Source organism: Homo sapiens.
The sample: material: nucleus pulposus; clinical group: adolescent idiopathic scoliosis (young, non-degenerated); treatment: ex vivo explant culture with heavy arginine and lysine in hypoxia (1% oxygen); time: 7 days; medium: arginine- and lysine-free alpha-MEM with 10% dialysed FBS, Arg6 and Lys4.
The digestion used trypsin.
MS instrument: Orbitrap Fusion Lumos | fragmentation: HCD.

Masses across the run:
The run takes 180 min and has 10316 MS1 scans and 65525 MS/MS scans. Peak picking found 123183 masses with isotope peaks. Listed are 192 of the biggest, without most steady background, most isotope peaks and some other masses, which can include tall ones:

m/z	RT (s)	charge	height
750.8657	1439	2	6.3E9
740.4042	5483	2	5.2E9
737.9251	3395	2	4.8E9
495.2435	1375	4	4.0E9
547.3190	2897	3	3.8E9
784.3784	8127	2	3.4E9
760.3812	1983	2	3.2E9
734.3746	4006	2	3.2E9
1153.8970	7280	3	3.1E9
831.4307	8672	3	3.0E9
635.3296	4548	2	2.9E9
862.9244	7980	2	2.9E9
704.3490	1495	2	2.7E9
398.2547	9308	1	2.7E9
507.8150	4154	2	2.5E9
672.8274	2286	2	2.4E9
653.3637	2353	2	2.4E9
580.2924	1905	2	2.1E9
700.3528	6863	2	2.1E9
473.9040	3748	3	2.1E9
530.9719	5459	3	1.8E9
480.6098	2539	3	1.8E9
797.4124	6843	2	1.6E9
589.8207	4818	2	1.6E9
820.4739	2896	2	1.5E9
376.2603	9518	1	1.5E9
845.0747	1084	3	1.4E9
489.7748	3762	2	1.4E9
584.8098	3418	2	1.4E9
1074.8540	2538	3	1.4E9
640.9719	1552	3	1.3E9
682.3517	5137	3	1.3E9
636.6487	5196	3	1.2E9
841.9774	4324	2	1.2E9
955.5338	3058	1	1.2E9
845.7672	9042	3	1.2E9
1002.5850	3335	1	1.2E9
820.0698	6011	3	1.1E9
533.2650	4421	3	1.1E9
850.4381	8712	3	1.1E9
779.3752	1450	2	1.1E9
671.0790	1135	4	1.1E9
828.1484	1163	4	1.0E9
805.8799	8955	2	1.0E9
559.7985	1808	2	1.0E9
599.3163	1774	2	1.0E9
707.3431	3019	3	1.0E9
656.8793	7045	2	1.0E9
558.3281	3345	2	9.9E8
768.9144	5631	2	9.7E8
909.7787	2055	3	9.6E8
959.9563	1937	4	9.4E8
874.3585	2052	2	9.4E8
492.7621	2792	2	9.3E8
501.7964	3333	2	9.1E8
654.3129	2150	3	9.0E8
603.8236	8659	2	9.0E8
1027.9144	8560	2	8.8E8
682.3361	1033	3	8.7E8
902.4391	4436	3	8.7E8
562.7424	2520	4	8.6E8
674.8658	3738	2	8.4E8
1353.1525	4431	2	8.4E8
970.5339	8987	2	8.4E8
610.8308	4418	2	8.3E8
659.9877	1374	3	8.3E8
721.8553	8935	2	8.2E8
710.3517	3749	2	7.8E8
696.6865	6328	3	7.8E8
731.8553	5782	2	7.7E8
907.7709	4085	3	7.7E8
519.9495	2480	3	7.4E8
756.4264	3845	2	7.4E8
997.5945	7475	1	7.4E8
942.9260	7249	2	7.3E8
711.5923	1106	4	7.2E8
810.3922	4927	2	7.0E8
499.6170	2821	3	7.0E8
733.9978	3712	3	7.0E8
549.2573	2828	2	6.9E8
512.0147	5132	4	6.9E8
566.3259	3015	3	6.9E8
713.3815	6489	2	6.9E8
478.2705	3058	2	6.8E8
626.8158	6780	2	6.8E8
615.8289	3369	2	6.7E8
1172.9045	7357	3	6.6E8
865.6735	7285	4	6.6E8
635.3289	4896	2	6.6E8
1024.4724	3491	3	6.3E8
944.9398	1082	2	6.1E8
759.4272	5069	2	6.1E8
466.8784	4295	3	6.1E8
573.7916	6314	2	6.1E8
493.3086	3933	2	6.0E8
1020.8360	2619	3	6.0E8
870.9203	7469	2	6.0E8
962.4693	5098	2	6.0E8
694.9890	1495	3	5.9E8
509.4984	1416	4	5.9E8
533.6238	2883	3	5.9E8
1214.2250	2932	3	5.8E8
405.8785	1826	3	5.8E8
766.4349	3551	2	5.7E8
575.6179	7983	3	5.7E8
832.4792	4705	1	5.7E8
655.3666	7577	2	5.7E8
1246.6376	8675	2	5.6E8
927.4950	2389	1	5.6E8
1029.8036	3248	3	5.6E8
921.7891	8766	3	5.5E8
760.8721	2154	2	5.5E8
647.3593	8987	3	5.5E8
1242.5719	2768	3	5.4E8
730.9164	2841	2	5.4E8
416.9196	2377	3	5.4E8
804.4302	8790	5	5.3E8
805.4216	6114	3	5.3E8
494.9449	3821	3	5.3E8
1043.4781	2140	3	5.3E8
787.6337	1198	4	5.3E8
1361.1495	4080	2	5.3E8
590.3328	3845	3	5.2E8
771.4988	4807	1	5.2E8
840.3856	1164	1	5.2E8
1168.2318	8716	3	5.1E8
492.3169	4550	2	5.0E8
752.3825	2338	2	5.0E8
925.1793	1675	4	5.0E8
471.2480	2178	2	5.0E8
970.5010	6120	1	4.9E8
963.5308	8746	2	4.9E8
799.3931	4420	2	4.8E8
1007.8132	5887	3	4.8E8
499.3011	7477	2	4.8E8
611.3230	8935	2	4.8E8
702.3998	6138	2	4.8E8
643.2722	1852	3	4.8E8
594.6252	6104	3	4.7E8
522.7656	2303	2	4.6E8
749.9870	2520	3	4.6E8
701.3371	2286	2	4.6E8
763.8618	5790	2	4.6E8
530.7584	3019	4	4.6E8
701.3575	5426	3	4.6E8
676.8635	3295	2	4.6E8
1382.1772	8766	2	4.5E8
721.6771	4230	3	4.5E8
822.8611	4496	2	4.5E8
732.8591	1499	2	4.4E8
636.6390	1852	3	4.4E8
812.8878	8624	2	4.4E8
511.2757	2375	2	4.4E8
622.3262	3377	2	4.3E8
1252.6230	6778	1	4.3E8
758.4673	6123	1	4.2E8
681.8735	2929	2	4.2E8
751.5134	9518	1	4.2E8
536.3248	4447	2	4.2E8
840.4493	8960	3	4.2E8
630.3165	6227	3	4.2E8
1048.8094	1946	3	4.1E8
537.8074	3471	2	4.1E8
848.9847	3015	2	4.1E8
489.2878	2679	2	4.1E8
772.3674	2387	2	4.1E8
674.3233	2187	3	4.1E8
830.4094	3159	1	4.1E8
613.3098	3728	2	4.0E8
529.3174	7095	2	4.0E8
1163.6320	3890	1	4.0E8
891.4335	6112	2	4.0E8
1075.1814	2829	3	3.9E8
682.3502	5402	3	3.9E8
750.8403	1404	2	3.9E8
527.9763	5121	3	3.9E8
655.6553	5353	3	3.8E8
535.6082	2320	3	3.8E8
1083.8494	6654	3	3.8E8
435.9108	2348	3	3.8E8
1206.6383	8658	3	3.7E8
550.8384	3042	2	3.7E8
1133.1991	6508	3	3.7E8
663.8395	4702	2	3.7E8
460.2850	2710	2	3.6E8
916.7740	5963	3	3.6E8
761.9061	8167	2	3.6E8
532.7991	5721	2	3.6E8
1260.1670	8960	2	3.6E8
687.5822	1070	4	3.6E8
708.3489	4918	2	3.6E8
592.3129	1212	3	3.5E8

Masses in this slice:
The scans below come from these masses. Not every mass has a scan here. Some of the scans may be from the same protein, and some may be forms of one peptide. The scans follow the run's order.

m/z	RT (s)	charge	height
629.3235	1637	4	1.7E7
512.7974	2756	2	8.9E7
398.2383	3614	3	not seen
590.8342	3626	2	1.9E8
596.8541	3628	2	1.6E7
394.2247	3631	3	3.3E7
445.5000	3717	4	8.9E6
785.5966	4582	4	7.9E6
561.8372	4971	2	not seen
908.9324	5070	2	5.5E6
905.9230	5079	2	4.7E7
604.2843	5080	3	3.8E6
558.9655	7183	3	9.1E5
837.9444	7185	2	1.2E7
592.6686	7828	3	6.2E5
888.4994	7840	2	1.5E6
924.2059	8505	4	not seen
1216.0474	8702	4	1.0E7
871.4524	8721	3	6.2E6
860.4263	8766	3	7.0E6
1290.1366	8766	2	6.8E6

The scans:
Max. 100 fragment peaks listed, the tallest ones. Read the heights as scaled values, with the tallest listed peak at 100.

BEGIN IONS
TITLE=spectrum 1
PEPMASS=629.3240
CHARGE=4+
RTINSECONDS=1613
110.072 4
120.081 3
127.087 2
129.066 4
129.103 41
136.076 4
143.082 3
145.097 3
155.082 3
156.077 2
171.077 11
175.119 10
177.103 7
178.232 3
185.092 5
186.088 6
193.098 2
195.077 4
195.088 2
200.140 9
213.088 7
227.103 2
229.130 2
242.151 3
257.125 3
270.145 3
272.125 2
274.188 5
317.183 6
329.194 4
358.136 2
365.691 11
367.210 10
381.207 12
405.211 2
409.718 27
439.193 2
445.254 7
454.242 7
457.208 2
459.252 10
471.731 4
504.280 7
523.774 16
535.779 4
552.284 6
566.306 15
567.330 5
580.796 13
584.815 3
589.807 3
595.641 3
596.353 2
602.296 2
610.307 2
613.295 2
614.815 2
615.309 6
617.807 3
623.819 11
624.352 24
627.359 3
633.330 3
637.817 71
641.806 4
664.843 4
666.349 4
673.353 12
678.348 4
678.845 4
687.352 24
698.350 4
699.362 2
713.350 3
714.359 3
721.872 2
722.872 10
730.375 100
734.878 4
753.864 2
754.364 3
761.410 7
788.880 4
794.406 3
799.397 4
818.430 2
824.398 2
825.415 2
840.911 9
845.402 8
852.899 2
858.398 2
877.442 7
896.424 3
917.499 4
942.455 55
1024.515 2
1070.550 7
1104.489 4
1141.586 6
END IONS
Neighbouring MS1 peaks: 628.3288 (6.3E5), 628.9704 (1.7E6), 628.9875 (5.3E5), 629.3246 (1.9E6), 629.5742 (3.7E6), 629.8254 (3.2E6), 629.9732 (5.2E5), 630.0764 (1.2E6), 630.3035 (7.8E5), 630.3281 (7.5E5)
Marked peaks: none
Match: not identified

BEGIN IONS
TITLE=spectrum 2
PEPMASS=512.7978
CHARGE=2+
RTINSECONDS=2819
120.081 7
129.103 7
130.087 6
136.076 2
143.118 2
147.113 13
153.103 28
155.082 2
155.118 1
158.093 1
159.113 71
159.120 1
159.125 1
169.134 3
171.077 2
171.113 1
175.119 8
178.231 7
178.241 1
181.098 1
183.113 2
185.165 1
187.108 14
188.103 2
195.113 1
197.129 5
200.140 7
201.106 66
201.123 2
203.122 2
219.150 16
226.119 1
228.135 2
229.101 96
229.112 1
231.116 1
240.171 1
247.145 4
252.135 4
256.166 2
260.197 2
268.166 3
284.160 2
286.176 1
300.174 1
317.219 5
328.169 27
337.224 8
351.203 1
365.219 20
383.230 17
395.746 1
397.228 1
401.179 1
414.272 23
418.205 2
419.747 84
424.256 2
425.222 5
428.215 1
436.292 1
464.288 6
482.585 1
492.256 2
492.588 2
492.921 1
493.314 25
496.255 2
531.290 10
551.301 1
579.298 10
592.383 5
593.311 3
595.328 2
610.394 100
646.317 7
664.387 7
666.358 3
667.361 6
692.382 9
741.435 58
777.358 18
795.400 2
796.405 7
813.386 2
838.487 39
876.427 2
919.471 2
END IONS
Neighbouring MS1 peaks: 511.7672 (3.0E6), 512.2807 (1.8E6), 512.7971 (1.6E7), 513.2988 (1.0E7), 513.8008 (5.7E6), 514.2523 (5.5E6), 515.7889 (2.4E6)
Marked peaks:
| m/z | ion |
|---|---|
| 147.11 | y1+ |
| 260.20 | y2+ |
| 317.22 | y3+ |
| 414.27 | y4+ |
| 256.17 | y5++ |
| 610.39 | y6+ |
| 741.44 | y7+ |
| 838.49 | y8+ |
| 419.75 | y8++ |
| 187.11 | b2+ |
| 284.16 | b3+ |
| 129.10 | y1-H2O+ |
| 130.09 | y1-NH3+ |
| 496.26 | b5-H2O+ |
| 593.31 | b6-H2O+ |
| 159.11 | a2+ |
| 143.12 | GI-CO internal |
| 155.08 | PG internal |
| 169.13 | VP-CO internal |
| 171.11 | GI internal |
| 195.11 | PP internal |
| 197.13 | VP internal |
| 201.11 | PM-CO internal |
| 203.12 | MV-CO internal |
| 229.10 | PM internal |
| 231.12 | MV internal |
| 252.14 | PPG internal |
| 268.17 | PGI internal |
| 328.17 | VPM internal |
| 351.20 | VPPG internal |
| 365.22 | PPGI internal |
| 425.22 | PMVP internal |
| 579.30 | PMVPPG internal |
Match: SVPMVPPGIK
Conf.: 0.99
From: Lumican (LUM, P51884)

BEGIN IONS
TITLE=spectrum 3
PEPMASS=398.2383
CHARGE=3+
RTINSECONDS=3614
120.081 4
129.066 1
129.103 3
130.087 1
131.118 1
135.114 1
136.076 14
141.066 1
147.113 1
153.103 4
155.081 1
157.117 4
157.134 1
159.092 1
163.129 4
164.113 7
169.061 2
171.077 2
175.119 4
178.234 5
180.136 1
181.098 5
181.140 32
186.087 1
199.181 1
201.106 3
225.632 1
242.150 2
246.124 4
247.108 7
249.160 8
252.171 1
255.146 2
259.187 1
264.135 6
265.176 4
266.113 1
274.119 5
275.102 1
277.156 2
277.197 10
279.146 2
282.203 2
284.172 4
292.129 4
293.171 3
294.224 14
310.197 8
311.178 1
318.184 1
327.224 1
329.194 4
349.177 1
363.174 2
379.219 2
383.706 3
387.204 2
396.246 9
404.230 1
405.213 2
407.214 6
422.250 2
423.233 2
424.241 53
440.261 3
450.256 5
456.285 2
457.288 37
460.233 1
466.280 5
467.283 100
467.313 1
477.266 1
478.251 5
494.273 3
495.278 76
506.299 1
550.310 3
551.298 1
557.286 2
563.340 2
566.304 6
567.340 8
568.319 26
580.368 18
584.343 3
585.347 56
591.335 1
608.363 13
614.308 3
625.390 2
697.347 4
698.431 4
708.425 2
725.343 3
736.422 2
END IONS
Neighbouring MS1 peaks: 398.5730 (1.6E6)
Marked peaks:
| m/z | ion |
|---|---|
| 181.14 | y1+ |
| 294.22 | y2+ |
| 457.29 | y3+ |
| 585.35 | y4+ |
| 698.43 | y5+ |
| 310.20 | b2+ |
| 424.24 | b3+ |
| 495.28 | b4+ |
| 608.36 | b5+ |
| 736.42 | b6+ |
| 163.13 | y1-H2O+ |
| 164.11 | y1-NH3+ |
| 277.20 | y2-NH3+ |
| 440.26 | y3-NH3+ |
| 567.34 | y4-H2O+ |
| 568.32 | y4-NH3+ |
| 407.21 | b3-NH3+ |
| 477.27 | b4-H2O+ |
| 478.25 | b4-NH3+ |
| 591.34 | b5-NH3+ |
| 282.20 | a2+ |
| 396.25 | a3+ |
| 467.28 | a4+ |
| 580.37 | a5+ |
| 708.43 | a6+ |
| 186.09 | NA internal |
| 242.15 | LQ internal |
| 249.16 | YL-CO internal |
| 264.14 | QY-CO internal |
| 277.16 | YL internal |
| 292.13 | QY internal |
| 405.21 | LQY internal |
| 120.08 | F immonium |
| 136.08 | Y immonium |
Match: R[Label:13C(6)]FNALQYLR[Label:13C(6)]
Conf.: 0.99
From: Lumican (LUM, P51884)

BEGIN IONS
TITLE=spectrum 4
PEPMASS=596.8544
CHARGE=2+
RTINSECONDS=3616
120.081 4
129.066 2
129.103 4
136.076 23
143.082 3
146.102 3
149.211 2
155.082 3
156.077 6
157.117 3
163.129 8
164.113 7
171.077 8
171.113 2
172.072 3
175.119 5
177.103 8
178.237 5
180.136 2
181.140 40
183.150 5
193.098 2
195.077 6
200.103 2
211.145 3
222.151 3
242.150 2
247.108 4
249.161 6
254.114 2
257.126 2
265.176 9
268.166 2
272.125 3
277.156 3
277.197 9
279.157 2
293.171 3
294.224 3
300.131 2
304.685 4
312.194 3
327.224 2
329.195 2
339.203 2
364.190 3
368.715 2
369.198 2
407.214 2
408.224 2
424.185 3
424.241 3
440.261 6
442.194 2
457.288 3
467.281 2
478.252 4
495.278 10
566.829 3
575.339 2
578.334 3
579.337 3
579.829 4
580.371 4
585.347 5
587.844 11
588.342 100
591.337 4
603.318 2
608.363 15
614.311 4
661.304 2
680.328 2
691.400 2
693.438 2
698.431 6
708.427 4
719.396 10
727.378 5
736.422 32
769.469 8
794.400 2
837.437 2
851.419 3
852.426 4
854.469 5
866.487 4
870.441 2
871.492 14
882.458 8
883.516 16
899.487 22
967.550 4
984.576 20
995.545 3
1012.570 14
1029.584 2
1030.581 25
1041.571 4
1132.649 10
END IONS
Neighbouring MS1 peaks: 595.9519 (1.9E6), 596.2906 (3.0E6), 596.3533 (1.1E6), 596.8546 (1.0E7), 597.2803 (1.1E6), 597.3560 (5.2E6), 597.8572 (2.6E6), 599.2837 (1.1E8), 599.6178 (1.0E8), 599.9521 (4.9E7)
Same neutral mass as scan 3, at another charge and at about the same time. The peaks in common include scan 3's b4+, b5+, b6+, y1+, y2+, y3+, y4+ and y5+.
Marked peaks:
| m/z | ion |
|---|---|
| 181.14 | y1+ |
| 294.22 | y2+ |
| 457.29 | y3+ |
| 585.35 | y4+ |
| 698.43 | y5+ |
| 769.47 | y6+ |
| 883.52 | y7+ |
| 1030.58 | y8+ |
| 424.24 | b3+ |
| 495.28 | b4+ |
| 608.36 | b5+ |
| 304.69 | b5++ |
| 736.42 | b6+ |
| 368.72 | b6++ |
| 899.49 | b7+ |
| 1012.57 | b8+ |
| 163.13 | y1-H2O+ |
| 164.11 | y1-NH3+ |
| 277.20 | y2-NH3+ |
| 440.26 | y3-NH3+ |
| 866.49 | y7-NH3+ |
| 407.21 | b3-NH3+ |
| 478.25 | b4-NH3+ |
| 591.34 | b5-NH3+ |
| 719.40 | b6-NH3+ |
| 882.46 | b7-NH3+ |
| 995.55 | b8-NH3+ |
| 467.28 | a4+ |
| 580.37 | a5+ |
| 708.43 | a6+ |
| 871.49 | a7+ |
| 984.58 | a8+ |
| 587.84 | precursor-H2O++ |
| 588.34 | precursor-NH3++ |
| 242.15 | LQ internal |
| 249.16 | YL-CO internal |
| 277.16 | YL internal |
| 120.08 | F immonium |
| 136.08 | Y immonium |
Match: R[Label:13C(6)]FNALQYLR[Label:13C(6)]
Conf.: 0.99
From: Lumican (LUM, P51884)

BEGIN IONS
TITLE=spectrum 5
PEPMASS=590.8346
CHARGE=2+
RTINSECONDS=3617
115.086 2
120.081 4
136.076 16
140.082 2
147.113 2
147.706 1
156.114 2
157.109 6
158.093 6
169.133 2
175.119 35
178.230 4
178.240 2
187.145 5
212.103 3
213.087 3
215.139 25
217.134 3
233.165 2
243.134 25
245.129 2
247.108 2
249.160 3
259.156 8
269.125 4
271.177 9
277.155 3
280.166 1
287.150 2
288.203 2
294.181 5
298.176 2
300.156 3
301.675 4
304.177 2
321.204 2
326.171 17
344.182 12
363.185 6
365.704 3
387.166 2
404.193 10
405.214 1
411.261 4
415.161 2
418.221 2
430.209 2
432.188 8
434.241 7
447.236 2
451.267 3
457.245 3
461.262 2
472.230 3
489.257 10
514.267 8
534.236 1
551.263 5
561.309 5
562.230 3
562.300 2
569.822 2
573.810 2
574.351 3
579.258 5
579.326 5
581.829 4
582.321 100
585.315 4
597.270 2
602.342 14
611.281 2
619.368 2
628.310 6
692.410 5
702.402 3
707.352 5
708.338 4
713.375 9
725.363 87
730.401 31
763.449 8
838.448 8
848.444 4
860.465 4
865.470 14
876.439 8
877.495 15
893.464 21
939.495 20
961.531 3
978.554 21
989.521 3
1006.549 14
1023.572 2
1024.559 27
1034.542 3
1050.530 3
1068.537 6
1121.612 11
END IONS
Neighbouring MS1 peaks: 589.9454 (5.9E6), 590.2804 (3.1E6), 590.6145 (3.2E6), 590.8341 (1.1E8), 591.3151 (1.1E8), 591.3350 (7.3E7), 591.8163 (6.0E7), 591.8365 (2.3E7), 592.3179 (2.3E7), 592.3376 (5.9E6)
Marked peaks:
| m/z | ion |
|---|---|
| 175.12 | y1+ |
| 288.20 | y2+ |
| 451.27 | y3+ |
| 579.33 | y4+ |
| 692.41 | y5+ |
| 763.45 | y6+ |
| 877.50 | y7+ |
| 1024.56 | y8+ |
| 304.18 | b2+ |
| 418.22 | b3+ |
| 489.26 | b4+ |
| 602.34 | b5+ |
| 301.68 | b5++ |
| 730.40 | b6+ |
| 365.70 | b6++ |
| 893.46 | b7+ |
| 447.24 | b7++ |
| 1006.55 | b8+ |
| 157.11 | y1-H2O+ |
| 158.09 | y1-NH3+ |
| 271.18 | y2-NH3+ |
| 434.24 | y3-NH3+ |
| 562.30 | y4-NH3+ |
| 860.47 | y7-NH3+ |
| 287.15 | b2-NH3+ |
| 472.23 | b4-NH3+ |
| 585.32 | b5-NH3+ |
| 713.38 | b6-NH3+ |
| 876.44 | b7-NH3+ |
| 989.52 | b8-NH3+ |
| 461.26 | a4+ |
| 574.35 | a5+ |
| 702.40 | a6+ |
| 865.47 | a7+ |
| 978.55 | a8+ |
| 581.83 | precursor-H2O++ |
| 582.32 | precursor-NH3++ |
| 249.16 | YL-CO internal |
| 277.16 | YL internal |
| 405.21 | LQY internal |
| 120.08 | F immonium |
| 136.08 | Y immonium |
Match: RFNALQYLR
Conf.: 0.99
From: Lumican (LUM, P51884)
Further peaks fit a co-eluting peptide: IETIPNGYFK [z=2] - y1+ 147.11, b2+ 243.13, y2+ 294.18, b3+ 344.18, y3+ 457.25, y4+ 514.27, y5+ 628.31, y6+ 725.36, y7+ 838.45, y8+ 939.50, y9+ 1068.54

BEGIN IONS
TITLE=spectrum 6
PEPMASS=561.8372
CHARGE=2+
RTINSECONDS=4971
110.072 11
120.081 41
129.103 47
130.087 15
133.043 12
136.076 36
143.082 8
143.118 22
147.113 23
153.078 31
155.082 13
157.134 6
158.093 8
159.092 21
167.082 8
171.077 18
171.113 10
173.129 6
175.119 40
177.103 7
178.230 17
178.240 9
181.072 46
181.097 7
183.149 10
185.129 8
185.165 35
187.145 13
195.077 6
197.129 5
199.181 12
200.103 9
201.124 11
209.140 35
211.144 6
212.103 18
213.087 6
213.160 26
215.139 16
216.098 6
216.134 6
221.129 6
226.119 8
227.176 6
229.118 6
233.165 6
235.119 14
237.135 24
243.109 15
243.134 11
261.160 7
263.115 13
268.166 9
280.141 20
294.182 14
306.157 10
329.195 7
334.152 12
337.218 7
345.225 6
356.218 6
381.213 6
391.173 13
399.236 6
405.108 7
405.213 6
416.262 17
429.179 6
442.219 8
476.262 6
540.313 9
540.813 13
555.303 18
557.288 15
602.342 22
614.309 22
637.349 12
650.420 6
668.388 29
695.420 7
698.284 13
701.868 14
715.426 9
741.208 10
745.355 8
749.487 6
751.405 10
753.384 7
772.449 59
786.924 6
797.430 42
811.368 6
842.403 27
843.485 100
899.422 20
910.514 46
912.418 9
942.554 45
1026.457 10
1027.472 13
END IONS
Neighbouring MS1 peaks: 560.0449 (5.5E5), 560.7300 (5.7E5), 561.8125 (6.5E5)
Marked peaks:
| m/z | ion |
|---|---|
| 442.22 | y3+ |
| 555.30 | y4+ |
| 668.39 | y5+ |
| 797.43 | y6+ |
| 910.51 | y7+ |
| 213.16 | b2+ |
| 185.17 | a2+ |
| 133.04 | C(cam) immonium |
Match: VLIEILC[Carbamidomethyl]TR[Label:13C(6)]
Conf.: 0.85
From: Annexin A7 (ANXA7, P20073)

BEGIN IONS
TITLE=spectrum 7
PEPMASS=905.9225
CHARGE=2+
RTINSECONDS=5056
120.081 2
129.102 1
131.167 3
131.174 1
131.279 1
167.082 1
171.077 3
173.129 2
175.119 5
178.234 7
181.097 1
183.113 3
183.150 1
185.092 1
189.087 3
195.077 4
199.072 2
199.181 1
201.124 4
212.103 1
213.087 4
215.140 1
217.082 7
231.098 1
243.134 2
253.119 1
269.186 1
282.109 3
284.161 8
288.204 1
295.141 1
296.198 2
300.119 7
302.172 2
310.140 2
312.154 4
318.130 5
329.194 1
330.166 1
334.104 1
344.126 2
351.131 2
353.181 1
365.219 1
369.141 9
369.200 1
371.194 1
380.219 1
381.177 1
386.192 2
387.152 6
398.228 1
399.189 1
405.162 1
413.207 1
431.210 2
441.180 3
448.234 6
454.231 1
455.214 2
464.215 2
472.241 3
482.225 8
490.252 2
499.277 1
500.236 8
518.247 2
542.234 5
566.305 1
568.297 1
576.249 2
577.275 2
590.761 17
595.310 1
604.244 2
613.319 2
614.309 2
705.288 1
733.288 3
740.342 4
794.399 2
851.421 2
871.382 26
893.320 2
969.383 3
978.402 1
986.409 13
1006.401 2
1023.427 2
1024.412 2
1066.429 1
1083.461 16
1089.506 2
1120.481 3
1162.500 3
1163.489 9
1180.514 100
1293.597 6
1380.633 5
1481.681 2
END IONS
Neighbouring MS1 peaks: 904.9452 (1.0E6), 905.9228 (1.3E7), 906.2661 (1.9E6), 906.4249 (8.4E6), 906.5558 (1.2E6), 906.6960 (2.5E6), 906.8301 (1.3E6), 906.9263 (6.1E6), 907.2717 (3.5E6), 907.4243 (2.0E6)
Marked peaks:
| m/z | ion |
|---|---|
| 175.12 | y1+ |
| 288.20 | y2+ |
| 448.23 | y3+ |
| 577.28 | y4+ |
| 740.34 | y5+ |
| 871.38 | y6+ |
| 986.41 | y7+ |
| 1083.46 | y8+ |
| 542.23 | y8++ |
| 1180.51 | y9+ |
| 590.76 | y9++ |
| 1293.60 | y10+ |
| 1380.63 | y11+ |
| 1481.68 | y12+ |
| 201.12 | b2+ |
| 330.17 | b3+ |
| 431.21 | b4+ |
| 518.25 | b5+ |
| 969.38 | y7-NH3+ |
| 1066.43 | y8-NH3+ |
| 1162.50 | y9-H2O+ |
| 1163.49 | y9-NH3+ |
| 183.11 | b2-H2O+ |
| 312.15 | b3-H2O+ |
| 413.21 | b4-H2O+ |
| 500.24 | b5-H2O+ |
| 613.32 | b6-H2O+ |
| 173.13 | a2+ |
| 302.17 | a3+ |
| 490.25 | a5+ |
| 171.08 | TS-H2O internal |
| 185.09 | PD-CO internal |
| 189.09 | TS internal |
| 199.07 | SE-H2O internal |
| 213.09 | PD internal |
| 217.08 | SE internal |
| 231.10 | ET internal |
| 300.12 | SET-H2O internal |
| 310.14 | PPD internal |
| 318.13 | SET internal |
| 344.13 | PDM internal |
| 405.16 | SETS internal |
| 441.18 | PPDM internal |
| 604.24 | PPDMY internal |
| 733.29 | PPDMYE internal |
Match: ISETSLPPDMYEC[Carbamidomethyl]LR
Conf.: 0.99
From: Lumican (LUM, P51884)

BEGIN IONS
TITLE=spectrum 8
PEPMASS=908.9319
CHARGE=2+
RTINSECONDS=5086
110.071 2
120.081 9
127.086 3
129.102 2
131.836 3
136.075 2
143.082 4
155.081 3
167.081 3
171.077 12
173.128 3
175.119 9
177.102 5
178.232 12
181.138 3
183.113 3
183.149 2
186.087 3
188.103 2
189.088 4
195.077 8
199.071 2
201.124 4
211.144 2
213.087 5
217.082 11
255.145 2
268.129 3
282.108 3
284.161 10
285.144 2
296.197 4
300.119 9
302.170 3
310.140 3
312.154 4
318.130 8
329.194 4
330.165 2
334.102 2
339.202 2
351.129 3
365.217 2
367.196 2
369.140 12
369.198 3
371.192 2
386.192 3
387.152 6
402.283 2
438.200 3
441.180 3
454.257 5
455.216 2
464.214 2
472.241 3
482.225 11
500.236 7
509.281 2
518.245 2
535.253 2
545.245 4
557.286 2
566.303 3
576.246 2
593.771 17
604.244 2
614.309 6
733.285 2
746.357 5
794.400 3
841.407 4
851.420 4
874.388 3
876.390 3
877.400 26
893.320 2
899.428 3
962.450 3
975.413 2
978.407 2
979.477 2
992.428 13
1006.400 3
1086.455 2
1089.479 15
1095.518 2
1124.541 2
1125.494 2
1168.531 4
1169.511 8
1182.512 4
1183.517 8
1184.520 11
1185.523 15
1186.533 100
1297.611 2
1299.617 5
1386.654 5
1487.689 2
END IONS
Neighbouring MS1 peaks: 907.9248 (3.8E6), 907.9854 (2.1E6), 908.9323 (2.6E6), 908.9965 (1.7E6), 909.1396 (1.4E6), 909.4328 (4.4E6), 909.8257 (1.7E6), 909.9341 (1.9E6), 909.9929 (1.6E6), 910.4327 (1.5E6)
Relative to scan 7, this peptide measures about 6.02 Da heavier. Shared peaks include that scan's b2+, b3+ and b5+. Moved by the same mass: scan 7's y1+ to 181.14, y3+ to 454.26, y5+ to 746.36, y6+ to 877.40, y7+ to 992.43.
Marked peaks:
| m/z | ion |
|---|---|
| 181.14 | y1+ |
| 454.26 | y3+ |
| 746.36 | y5+ |
| 877.40 | y6+ |
| 992.43 | y7+ |
| 1089.48 | y8+ |
| 545.25 | y8++ |
| 1186.53 | y9+ |
| 593.77 | y9++ |
| 1299.62 | y10+ |
| 1386.65 | y11+ |
| 1487.69 | y12+ |
| 201.12 | b2+ |
| 330.17 | b3+ |
| 518.25 | b5+ |
| 975.41 | y7-NH3+ |
| 1168.53 | y9-H2O+ |
| 1169.51 | y9-NH3+ |
| 183.11 | b2-H2O+ |
| 312.15 | b3-H2O+ |
| 500.24 | b5-H2O+ |
| 173.13 | a2+ |
| 302.17 | a3+ |
| 171.08 | TS-H2O internal |
| 183.15 | LP-CO internal |
| 189.09 | TS internal |
| 199.07 | SE-H2O internal |
| 211.14 | LP internal |
| 213.09 | PD internal |
| 217.08 | SE internal |
| 300.12 | SET-H2O internal |
| 310.14 | PPD internal |
| 318.13 | SET internal |
| 441.18 | PPDM internal |
| 604.24 | PPDMY internal |
| 733.29 | PPDMYE internal |
| 136.08 | Y immonium |
Match: ISETSLPPDMYEC[Carbamidomethyl]LR[Label:13C(6)]
Conf.: 0.99
From: Lumican (LUM, P51884)

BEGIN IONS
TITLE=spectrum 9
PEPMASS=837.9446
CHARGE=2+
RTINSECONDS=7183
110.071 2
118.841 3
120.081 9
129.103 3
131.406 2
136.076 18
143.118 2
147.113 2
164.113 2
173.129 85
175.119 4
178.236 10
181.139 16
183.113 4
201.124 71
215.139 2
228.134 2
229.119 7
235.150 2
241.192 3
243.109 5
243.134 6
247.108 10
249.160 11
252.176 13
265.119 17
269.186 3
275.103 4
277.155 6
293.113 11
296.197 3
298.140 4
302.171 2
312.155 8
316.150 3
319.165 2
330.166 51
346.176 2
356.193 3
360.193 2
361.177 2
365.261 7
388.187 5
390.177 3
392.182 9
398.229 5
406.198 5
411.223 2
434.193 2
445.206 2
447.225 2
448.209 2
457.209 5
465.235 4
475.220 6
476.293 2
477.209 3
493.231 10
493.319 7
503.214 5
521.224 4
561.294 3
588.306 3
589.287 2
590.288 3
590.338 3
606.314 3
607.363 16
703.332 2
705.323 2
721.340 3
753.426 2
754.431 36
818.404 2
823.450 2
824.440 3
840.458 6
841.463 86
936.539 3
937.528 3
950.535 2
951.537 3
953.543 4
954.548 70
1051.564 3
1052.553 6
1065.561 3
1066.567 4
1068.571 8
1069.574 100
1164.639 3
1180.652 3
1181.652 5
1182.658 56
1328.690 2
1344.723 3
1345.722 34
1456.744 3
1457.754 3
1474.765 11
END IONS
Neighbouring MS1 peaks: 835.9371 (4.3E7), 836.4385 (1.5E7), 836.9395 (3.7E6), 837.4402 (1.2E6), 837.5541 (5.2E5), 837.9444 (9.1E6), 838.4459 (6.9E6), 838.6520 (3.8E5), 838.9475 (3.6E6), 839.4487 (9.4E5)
Marked peaks:
| m/z | ion |
|---|---|
| 181.14 | y1+ |
| 252.18 | y2+ |
| 365.26 | y3+ |
| 493.32 | y4+ |
| 607.36 | y5+ |
| 754.43 | y6+ |
| 841.46 | y7+ |
| 954.55 | y8+ |
| 1069.57 | y9+ |
| 1182.66 | y10+ |
| 1345.72 | y11+ |
| 1474.77 | y12+ |
| 201.12 | b2+ |
| 330.17 | b3+ |
| 493.23 | b4+ |
| 606.31 | b5+ |
| 721.34 | b6+ |
| 164.11 | y1-NH3+ |
| 235.15 | y2-NH3+ |
| 476.29 | y4-NH3+ |
| 590.34 | y5-NH3+ |
| 823.45 | y7-H2O+ |
| 824.44 | y7-NH3+ |
| 936.54 | y8-H2O+ |
| 937.53 | y8-NH3+ |
| 1051.56 | y9-H2O+ |
| 1052.55 | y9-NH3+ |
| 1164.64 | y10-H2O+ |
| 1328.69 | y11-NH3+ |
| 1456.74 | y12-H2O+ |
| 183.11 | b2-H2O+ |
| 312.16 | b3-H2O+ |
| 475.22 | b4-H2O+ |
| 588.31 | b5-H2O+ |
| 703.33 | b6-H2O+ |
| 173.13 | a2+ |
| 302.17 | a3+ |
| 465.24 | a4+ |
| 215.14 | LE-CO internal |
| 229.12 | LD internal |
| 243.11 | NQ internal |
| 243.13 | LE internal |
| 249.16 | YL-CO internal |
| 265.12 | EY-CO internal |
| 275.10 | EY-H2O internal |
| 277.16 | YL internal |
| 293.11 | EY internal |
| 298.14 | DLS-H2O internal |
| 316.15 | DLS internal |
| 356.19 | NQI internal |
| 388.19 | LEY-H2O internal |
| 390.18 | FNQ internal |
| 392.18 | YLD internal |
| 406.20 | LEY internal |
| 477.21 | SFNQ internal |
| 521.22 | EYLD internal |
| 120.08 | F immonium |
| 136.08 | Y immonium |
| 1457.75 | y12-H2O+ isotope |
Match: SLEYLDLSFNQIAR[Label:13C(6)]
Conf.: 0.99
From: Lumican (LUM, P51884)

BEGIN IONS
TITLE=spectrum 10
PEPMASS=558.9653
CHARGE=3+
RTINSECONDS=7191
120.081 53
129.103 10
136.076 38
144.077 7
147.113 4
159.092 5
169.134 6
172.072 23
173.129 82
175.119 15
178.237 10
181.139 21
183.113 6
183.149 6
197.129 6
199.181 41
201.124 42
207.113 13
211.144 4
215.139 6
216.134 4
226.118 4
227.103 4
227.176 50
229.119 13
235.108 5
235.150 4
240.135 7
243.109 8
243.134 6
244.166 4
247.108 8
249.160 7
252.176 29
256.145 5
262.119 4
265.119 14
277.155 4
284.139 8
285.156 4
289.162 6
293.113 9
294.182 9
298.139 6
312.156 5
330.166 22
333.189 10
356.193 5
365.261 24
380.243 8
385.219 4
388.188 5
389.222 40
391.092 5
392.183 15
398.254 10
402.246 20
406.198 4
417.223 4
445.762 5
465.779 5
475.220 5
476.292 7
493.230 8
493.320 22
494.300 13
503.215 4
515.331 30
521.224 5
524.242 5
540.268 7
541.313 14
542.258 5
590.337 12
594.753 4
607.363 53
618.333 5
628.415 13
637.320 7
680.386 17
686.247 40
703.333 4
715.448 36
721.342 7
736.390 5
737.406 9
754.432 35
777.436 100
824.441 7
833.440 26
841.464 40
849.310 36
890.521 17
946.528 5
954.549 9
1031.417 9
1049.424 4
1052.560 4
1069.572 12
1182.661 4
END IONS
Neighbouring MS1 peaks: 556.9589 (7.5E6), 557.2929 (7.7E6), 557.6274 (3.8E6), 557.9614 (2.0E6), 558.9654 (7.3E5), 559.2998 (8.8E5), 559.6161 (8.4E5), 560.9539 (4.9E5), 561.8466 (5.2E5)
The same neutral mass as scan 9, at another charge and at about the same time. Shared peaks include that scan's y3+, y4+, y5+, y6+, y7+, y8+, y9+ and y10+.
Marked peaks:
| m/z | ion |
|---|---|
| 181.14 | y1+ |
| 252.18 | y2+ |
| 365.26 | y3+ |
| 493.32 | y4+ |
| 607.36 | y5+ |
| 754.43 | y6+ |
| 841.46 | y7+ |
| 954.55 | y8+ |
| 1069.57 | y9+ |
| 1182.66 | y10+ |
| 201.12 | b2+ |
| 330.17 | b3+ |
| 493.23 | b4+ |
| 721.34 | b6+ |
| 235.15 | y2-NH3+ |
| 476.29 | y4-NH3+ |
| 590.34 | y5-NH3+ |
| 737.41 | y6-NH3+ |
| 824.44 | y7-NH3+ |
| 183.11 | b2-H2O+ |
| 312.16 | b3-H2O+ |
| 475.22 | b4-H2O+ |
| 703.33 | b6-H2O+ |
| 173.13 | a2+ |
| 356.19 | NQI internal |
| 388.19 | LEY-H2O internal |
| 392.18 | YLD internal |
| 406.20 | LEY internal |
| 521.22 | EYLD internal |
| 120.08 | F immonium |
| 136.08 | Y immonium |
Match: SLEYLDLSFNQIAR[Label:13C(6)]
Conf.: 0.99
From: Lumican (LUM, P51884)

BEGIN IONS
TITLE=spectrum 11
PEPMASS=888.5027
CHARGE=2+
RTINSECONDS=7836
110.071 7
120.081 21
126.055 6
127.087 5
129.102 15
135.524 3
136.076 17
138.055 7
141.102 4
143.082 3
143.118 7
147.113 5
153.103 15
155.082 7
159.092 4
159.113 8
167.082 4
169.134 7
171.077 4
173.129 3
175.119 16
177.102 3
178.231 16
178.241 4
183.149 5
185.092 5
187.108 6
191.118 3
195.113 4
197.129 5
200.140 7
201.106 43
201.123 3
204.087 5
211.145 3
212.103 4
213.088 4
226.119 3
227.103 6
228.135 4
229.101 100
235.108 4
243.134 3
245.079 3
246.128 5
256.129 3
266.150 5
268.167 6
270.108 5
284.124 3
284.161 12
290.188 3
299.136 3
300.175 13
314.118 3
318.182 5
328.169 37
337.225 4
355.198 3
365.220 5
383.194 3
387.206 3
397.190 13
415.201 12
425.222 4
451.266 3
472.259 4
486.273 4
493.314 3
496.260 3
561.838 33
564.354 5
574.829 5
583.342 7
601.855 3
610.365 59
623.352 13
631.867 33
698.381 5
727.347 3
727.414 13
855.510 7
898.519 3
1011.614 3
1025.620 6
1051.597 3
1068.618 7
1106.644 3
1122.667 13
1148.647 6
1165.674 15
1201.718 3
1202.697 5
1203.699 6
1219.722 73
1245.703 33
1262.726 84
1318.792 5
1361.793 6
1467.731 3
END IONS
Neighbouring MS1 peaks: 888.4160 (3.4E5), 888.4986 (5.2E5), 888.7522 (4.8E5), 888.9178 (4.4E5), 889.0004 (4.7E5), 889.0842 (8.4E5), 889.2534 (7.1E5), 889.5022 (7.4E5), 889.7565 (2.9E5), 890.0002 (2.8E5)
Against scan 2, this peptide measures about 751.41 Da heavier. Recurring here: that scan's b2+ and b3+. Moved by the same mass, divided by the ion's charge: scan 2's y1+ to 898.52 (y6+ here), y3+ to 1068.62 (y8+ here), y4+ to 1165.67 (y9+ here), y5++ to 631.87 (y10++ here), y6+ to 1361.79 (y11+ here).
Marked peaks:
| m/z | ion |
|---|---|
| 175.12 | y1+ |
| 451.27 | y3+ |
| 564.35 | y4+ |
| 727.41 | y5+ |
| 898.52 | y6+ |
| 1068.62 | y8+ |
| 1165.67 | y9+ |
| 583.34 | y9++ |
| 1262.73 | y10+ |
| 631.87 | y10++ |
| 1361.79 | y11+ |
| 187.11 | b2+ |
| 284.16 | b3+ |
| 415.20 | b4+ |
| 1051.60 | y8-NH3+ |
| 1148.65 | y9-NH3+ |
| 574.83 | y9-NH3++ |
| 1245.70 | y10-NH3+ |
| 623.35 | y10-NH3++ |
| 266.15 | b3-H2O+ |
| 397.19 | b4-H2O+ |
| 496.26 | b5-H2O+ |
| 159.11 | a2+ |
| 387.21 | a4+ |
| 268.17 | PGI internal |
| 328.17 | VPM internal |
| 365.22 | PPGI internal |
| 425.22 | PMVP internal |
| 136.08 | Y immonium |
Match: SVPMVPPGIK[Carbamyl]YLYLR
Conf.: 0.85
From: Lumican (LUM, P51884)

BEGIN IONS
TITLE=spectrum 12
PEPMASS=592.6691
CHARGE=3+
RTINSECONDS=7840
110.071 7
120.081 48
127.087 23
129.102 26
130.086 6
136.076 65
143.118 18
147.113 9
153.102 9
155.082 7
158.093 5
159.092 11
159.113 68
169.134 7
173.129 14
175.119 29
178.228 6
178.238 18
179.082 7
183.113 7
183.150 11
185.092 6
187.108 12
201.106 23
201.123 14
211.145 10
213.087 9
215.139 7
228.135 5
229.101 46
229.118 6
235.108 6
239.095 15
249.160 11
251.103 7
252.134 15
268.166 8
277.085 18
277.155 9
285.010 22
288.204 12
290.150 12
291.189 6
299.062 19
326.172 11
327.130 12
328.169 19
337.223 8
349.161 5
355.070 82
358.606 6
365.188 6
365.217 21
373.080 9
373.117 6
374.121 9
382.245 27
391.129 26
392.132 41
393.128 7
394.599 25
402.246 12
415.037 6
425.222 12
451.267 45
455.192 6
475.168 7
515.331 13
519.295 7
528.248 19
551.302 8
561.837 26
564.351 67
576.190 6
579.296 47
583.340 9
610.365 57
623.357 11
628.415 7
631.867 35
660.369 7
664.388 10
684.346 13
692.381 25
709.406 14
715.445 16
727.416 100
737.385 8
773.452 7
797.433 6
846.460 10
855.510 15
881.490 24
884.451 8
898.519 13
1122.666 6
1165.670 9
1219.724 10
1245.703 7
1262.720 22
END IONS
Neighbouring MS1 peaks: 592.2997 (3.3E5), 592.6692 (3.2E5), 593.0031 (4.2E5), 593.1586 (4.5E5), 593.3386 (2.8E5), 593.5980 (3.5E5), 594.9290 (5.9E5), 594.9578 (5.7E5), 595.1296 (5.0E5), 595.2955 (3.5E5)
Same neutral mass as scan 11, at another charge and at about the same time. Shared peaks include scan 11's y3+, y4+, y5+, y6+, y9+, y9++, y10+ and y10++.
Marked peaks:
| m/z | ion |
|---|---|
| 175.12 | y1+ |
| 288.20 | y2+ |
| 451.27 | y3+ |
| 564.35 | y4+ |
| 727.42 | y5+ |
| 898.52 | y6+ |
| 1165.67 | y9+ |
| 583.34 | y9++ |
| 1262.72 | y10+ |
| 631.87 | y10++ |
| 187.11 | b2+ |
| 158.09 | y1-NH3+ |
| 881.49 | y6-NH3+ |
| 1245.70 | y10-NH3+ |
| 623.36 | y10-NH3++ |
| 159.11 | a2+ |
| 252.13 | PPG internal |
| 268.17 | PGI internal |
| 328.17 | VPM internal |
| 365.22 | PPGI internal |
| 425.22 | PMVP internal |
| 579.30 | PMVPPG internal |
| 136.08 | Y immonium |
Match: SVPMVPPGIK[Carbamyl]YLYLR
Conf.: 0.75
Alternative assignments: [Carbamyl]-SVPMVPPGIKYLYLR, 0.10
These differ only in where the modification sits.
From: Lumican (LUM, P51884)

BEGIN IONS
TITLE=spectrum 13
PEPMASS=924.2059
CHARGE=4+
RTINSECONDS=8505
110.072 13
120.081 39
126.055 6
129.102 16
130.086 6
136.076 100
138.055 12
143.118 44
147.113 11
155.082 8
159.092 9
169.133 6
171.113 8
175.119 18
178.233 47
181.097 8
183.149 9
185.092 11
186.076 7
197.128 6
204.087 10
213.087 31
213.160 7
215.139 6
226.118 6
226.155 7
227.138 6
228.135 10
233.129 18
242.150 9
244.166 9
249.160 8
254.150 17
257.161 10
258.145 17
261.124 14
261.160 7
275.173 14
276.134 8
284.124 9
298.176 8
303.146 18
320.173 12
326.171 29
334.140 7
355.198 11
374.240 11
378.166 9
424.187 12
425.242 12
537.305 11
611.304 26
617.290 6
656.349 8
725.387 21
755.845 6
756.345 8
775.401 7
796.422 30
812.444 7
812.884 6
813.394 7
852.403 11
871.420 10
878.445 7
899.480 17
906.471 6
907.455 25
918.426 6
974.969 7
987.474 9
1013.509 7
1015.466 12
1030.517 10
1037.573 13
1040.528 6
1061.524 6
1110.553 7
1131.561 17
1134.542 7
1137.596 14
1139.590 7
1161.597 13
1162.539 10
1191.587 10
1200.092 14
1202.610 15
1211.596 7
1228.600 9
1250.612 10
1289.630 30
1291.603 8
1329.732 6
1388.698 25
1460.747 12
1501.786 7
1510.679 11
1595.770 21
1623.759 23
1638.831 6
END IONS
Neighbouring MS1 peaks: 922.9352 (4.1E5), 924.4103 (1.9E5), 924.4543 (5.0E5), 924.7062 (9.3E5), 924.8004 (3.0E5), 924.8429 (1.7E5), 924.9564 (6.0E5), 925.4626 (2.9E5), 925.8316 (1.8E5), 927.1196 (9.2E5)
Marked peaks:
| m/z | ion |
|---|---|
| 147.11 | y1+ |
| 275.17 | y2+ |
| 374.24 | y3+ |
| 537.31 | y4+ |
| 725.39 | y6+ |
| 796.42 | y7+ |
| 1037.57 | y9+ |
| 1460.75 | y12+ |
| 1202.61 | y21++ |
| 320.17 | b2+ |
| 852.40 | b8+ |
| 1015.47 | b9+ |
| 1162.54 | b10+ |
| 1510.68 | b13+ |
| 755.85 | b13++ |
| 1623.76 | b14+ |
| 918.43 | b16++ |
| 974.97 | b17++ |
| 129.10 | y1-H2O+ |
| 130.09 | y1-NH3+ |
| 257.16 | y2-H2O+ |
| 258.15 | y2-NH3+ |
| 906.47 | y8-H2O+ |
| 907.46 | y8-NH3+ |
| 303.15 | b2-NH3+ |
| 987.47 | a9+ |
| 1134.54 | a10+ |
| 1595.77 | a14+ |
| 284.12 | ADP internal |
| 326.17 | LPD internal |
| 424.19 | PYY internal |
| 425.24 | PDLV internal |
| 611.30 | PDLVAD internal |
| 120.08 | F immonium |
| 136.08 | Y immonium |
| 756.35 | b13++ isotope |
Match: YRPGYGTGYFQYGLPDLVADPYYIQASTYVQK
Conf.: 0.99
From: Protein-lysine 6-oxidase (LOX, P28300)

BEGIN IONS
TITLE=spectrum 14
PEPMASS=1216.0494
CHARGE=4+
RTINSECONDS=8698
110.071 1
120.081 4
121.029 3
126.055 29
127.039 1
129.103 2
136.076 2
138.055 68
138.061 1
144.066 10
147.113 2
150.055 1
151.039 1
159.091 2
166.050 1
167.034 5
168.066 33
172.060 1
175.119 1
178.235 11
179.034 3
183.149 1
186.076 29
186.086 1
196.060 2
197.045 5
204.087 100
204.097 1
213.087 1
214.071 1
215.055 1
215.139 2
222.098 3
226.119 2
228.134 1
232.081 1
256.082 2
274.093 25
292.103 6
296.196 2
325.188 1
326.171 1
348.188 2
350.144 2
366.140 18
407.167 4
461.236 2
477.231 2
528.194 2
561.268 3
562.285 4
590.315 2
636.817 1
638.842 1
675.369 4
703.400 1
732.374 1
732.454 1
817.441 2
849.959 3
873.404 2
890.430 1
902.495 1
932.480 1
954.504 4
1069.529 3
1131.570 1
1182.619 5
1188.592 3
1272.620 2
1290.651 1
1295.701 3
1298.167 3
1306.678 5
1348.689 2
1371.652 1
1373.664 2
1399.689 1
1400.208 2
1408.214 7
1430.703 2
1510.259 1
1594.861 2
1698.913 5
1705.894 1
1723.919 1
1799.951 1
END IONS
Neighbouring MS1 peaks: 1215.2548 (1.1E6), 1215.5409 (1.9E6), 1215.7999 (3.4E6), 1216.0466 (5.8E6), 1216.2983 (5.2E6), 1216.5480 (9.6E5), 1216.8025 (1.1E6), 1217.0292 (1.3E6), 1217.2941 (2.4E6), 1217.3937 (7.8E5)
Marked peaks:
| m/z | ion |
|---|---|
| 147.11 | y1+ |
| 348.19 | y3+ |
| 477.23 | y4+ |
| 590.32 | y5+ |
| 703.40 | y6+ |
| 817.44 | y7+ |
| 954.50 | y8+ |
| 1069.53 | y9+ |
| 1182.62 | y10+ |
| 1295.70 | y11+ |
| 1594.86 | y13+ |
| 561.27 | b5+ |
| 890.43 | b8+ |
| 129.10 | y1-H2O+ |
| 1705.89 | y14-NH3+ |
| 873.40 | b8-NH3+ |
| 138.06 | oxonium HexNAc fragment |
| 144.07 | oxonium HexNAc fragment |
| 168.07 | oxonium HexNAc-2H2O |
| 186.08 | oxonium HexNAc-H2O |
| 204.09 | oxonium HexNAc |
| 274.09 | oxonium NeuAc-H2O |
| 292.10 | oxonium NeuAc |
| 366.14 | oxonium HexHexNAc |
| 528.19 | oxonium Hex2HexNAc |
| 1306.68 | Y0++ |
| 1408.21 | Y1++ |
| 228.13 | NL internal |
| 110.07 | H immonium |
| 120.08 | F immonium |
| 159.09 | W immonium |
Match: AFENVTDLQWLILDHNLLENSK with an N-glycan of about 2247 Da, composition not settled, taking the precursor as the M+2 isotope peak
Conf.: 0.90
From: Lumican (LUM, P51884)

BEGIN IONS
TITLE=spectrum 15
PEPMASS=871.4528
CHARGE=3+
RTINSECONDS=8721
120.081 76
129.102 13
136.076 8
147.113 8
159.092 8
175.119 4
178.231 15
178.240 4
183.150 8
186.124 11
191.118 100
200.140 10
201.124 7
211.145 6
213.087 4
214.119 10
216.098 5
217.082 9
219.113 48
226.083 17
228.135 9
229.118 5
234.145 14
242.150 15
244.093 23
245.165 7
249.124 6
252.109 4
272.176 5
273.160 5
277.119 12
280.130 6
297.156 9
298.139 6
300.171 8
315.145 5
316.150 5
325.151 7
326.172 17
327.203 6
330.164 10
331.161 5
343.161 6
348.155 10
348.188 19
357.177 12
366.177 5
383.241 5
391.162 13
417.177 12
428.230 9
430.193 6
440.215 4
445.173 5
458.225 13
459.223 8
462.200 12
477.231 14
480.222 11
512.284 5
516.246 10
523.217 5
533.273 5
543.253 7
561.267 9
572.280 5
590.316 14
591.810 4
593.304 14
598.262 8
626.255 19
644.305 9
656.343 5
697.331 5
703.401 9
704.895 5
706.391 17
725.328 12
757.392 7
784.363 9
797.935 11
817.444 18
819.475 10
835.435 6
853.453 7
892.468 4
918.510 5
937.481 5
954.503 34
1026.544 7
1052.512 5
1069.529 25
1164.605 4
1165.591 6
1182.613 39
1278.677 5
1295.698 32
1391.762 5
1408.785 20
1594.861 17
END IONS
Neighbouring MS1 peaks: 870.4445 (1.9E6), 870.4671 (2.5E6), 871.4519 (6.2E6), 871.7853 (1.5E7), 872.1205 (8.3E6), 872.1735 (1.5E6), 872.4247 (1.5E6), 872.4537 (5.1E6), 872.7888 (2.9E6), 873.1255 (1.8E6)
Marked peaks:
| m/z | ion |
|---|---|
| 147.11 | y1+ |
| 234.15 | y2+ |
| 348.19 | y3+ |
| 477.23 | y4+ |
| 590.32 | y5+ |
| 703.40 | y6+ |
| 817.44 | y7+ |
| 954.50 | y8+ |
| 1069.53 | y9+ |
| 1182.61 | y10+ |
| 591.81 | y10++ |
| 1295.70 | y11+ |
| 1408.79 | y12+ |
| 704.90 | y12++ |
| 1594.86 | y13+ |
| 797.94 | y13++ |
| 918.51 | y15++ |
| 1026.54 | y17++ |
| 219.11 | b2+ |
| 348.16 | b3+ |
| 462.20 | b4+ |
| 561.27 | b5+ |
| 129.10 | y1-H2O+ |
| 331.16 | y3-NH3+ |
| 459.22 | y4-H2O+ |
| 937.48 | y8-NH3+ |
| 1052.51 | y9-NH3+ |
| 1164.61 | y10-H2O+ |
| 1165.59 | y10-NH3+ |
| 1278.68 | y11-NH3+ |
| 1391.76 | y12-NH3+ |
| 853.45 | y14-NH3++ |
| 445.17 | b4-NH3+ |
| 543.25 | b5-H2O+ |
| 644.31 | b6-H2O+ |
| 191.12 | a2+ |
| 533.27 | a5+ |
| 186.12 | NV-CO internal |
| 200.14 | NL-CO internal |
| 201.12 | VT internal |
| 214.12 | NV internal |
| 216.10 | EN-CO internal |
| 217.08 | TD internal |
| 226.08 | EN-H2O internal |
| 228.14 | NL internal |
| 229.12 | DL internal |
| 242.15 | LQ internal |
| 244.09 | EN internal |
| 249.12 | FE-CO internal |
| 252.11 | HN internal |
| 272.18 | WL-CO internal |
| 277.12 | FE internal |
| 298.14 | VTD-H2O internal |
| 300.17 | WL internal |
| 315.15 | QW internal |
| 316.15 | VTD internal |
| 325.15 | ENV-H2O internal |
| 330.16 | TDL internal |
| 343.16 | ENV internal |
| 357.18 | DLQ internal |
| 366.18 | LDH internal |
| 391.16 | FEN internal |
| 428.23 | LQW internal |
| 430.19 | NVTD internal |
| 458.23 | TDLQ internal |
| 480.22 | LDHN internal |
| 120.08 | F immonium |
| 159.09 | W immonium |
Match: AFENVTDLQWLILDHNLLENSK
Conf.: 0.99
From: Lumican (LUM, P51884)

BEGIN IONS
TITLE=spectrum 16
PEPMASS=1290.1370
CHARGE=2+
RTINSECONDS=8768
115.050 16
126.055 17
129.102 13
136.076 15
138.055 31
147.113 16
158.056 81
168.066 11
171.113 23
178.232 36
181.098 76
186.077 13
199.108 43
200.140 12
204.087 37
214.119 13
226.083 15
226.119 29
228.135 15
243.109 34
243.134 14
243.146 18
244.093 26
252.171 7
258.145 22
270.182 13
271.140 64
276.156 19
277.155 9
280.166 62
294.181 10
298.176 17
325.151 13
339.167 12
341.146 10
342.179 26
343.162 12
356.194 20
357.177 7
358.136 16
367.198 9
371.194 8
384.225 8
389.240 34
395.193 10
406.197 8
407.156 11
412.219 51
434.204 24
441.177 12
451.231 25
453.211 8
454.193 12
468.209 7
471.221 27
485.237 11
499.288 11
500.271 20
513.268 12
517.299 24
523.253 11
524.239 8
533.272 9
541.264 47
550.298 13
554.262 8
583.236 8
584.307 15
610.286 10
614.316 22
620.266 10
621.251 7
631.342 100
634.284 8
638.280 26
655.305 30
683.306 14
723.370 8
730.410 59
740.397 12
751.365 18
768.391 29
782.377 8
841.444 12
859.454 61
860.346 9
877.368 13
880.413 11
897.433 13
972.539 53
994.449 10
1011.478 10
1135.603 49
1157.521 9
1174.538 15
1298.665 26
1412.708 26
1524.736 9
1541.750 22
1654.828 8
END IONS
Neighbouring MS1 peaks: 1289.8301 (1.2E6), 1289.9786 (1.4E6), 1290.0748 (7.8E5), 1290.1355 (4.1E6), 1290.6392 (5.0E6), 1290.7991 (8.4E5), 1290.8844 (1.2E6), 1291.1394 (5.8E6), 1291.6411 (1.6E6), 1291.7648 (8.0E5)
Marked peaks:
| m/z | ion |
|---|---|
| 147.11 | y1+ |
| 276.16 | y2+ |
| 389.24 | y3+ |
| 517.30 | y4+ |
| 631.34 | y5+ |
| 730.41 | y6+ |
| 859.45 | y7+ |
| 972.54 | y8+ |
| 1135.60 | y9+ |
| 1298.67 | y10+ |
| 1412.71 | y11+ |
| 1541.75 | y12+ |
| 1654.83 | y13+ |
| 158.06 | b1+ |
| 271.14 | b2+ |
| 129.10 | y1-H2O+ |
| 258.15 | y2-H2O+ |
| 499.29 | y4-H2O+ |
| 500.27 | y4-NH3+ |
| 614.32 | y5-NH3+ |
| 841.44 | y7-H2O+ |
| 1524.74 | y12-NH3+ |
| 451.23 | b4-H2O+ |
| 550.30 | b5-H2O+ |
| 243.15 | a2+ |
| 280.17 | PTV-H2O internal |
| 298.18 | PTV internal |
| 325.15 | VNE-H2O internal |
| 339.17 | ENL-H2O internal |
| 342.18 | VNQ internal |
| 343.16 | VNE internal |
| 356.19 | NQL internal |
| 357.18 | ENL internal |
| 358.14 | NEN internal |
| 371.19 | QLE internal |
| 406.20 | YLE internal |
| 407.16 | ENY internal |
| 412.22 | PTVN internal |
| 441.18 | NYY internal |
| 471.22 | NENL internal |
| 485.24 | NQLE internal |
| 541.26 | PTVNE internal |
| 554.26 | NYYL internal |
| 655.31 | PTVNEN internal |
| 136.08 | Y immonium |
Match: [Carbamyl]-NIPTVNENLENYYLEVNQLEK
Conf.: 0.90
From: Lumican (LUM, P51884)

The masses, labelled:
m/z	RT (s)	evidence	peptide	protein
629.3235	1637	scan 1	not assigned	-
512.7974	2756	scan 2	SVPMVPPGIK	LUM
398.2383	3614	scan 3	R[Label:13C(6)]FNALQYLR[Label:13C(6)]	LUM
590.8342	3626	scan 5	RFNALQYLR	LUM
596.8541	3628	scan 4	R[Label:13C(6)]FNALQYLR[Label:13C(6)]	LUM
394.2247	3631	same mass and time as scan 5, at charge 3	RFNALQYLR	LUM
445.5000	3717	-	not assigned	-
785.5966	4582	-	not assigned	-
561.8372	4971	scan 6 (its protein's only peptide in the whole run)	VLIEILC[Carbamidomethyl]TR[Label:13C(6)]	ANXA7 (rests on one peptide)
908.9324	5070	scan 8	ISETSLPPDMYEC[Carbamidomethyl]LR[Label:13C(6)]	LUM
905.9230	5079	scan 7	ISETSLPPDMYEC[Carbamidomethyl]LR	LUM
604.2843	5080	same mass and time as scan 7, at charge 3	ISETSLPPDMYEC[Carbamidomethyl]LR	LUM
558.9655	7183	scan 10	SLEYLDLSFNQIAR[Label:13C(6)]	LUM
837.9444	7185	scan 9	SLEYLDLSFNQIAR[Label:13C(6)]	LUM
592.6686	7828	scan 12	SVPMVPPGIK[Carbamyl]YLYLR (site uncertain)	LUM
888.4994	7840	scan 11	SVPMVPPGIK[Carbamyl]YLYLR	LUM
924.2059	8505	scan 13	YRPGYGTGYFQYGLPDLVADPYYIQASTYVQK	LOX
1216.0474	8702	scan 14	AFENVTDLQWLILDHNLLENSK carrying about 2247 Da of N-glycan of unsettled composition, taking the precursor as the M+2 isotope peak	LUM
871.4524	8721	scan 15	AFENVTDLQWLILDHNLLENSK	LUM
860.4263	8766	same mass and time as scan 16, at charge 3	[Carbamyl]-NIPTVNENLENYYLEVNQLEK	LUM
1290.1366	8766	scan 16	[Carbamyl]-NIPTVNENLENYYLEVNQLEK	LUM

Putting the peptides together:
- Scans 2, 3, 4, 5, 7, 8, 9, 10, 11, 12, 14, 15 and 16: 7 peptides of Lumican (LUM, P51884). These scans cover residues 60-74, 85-106, 185-198, 227-235, 268-288 and 316-330 of its 338 residues.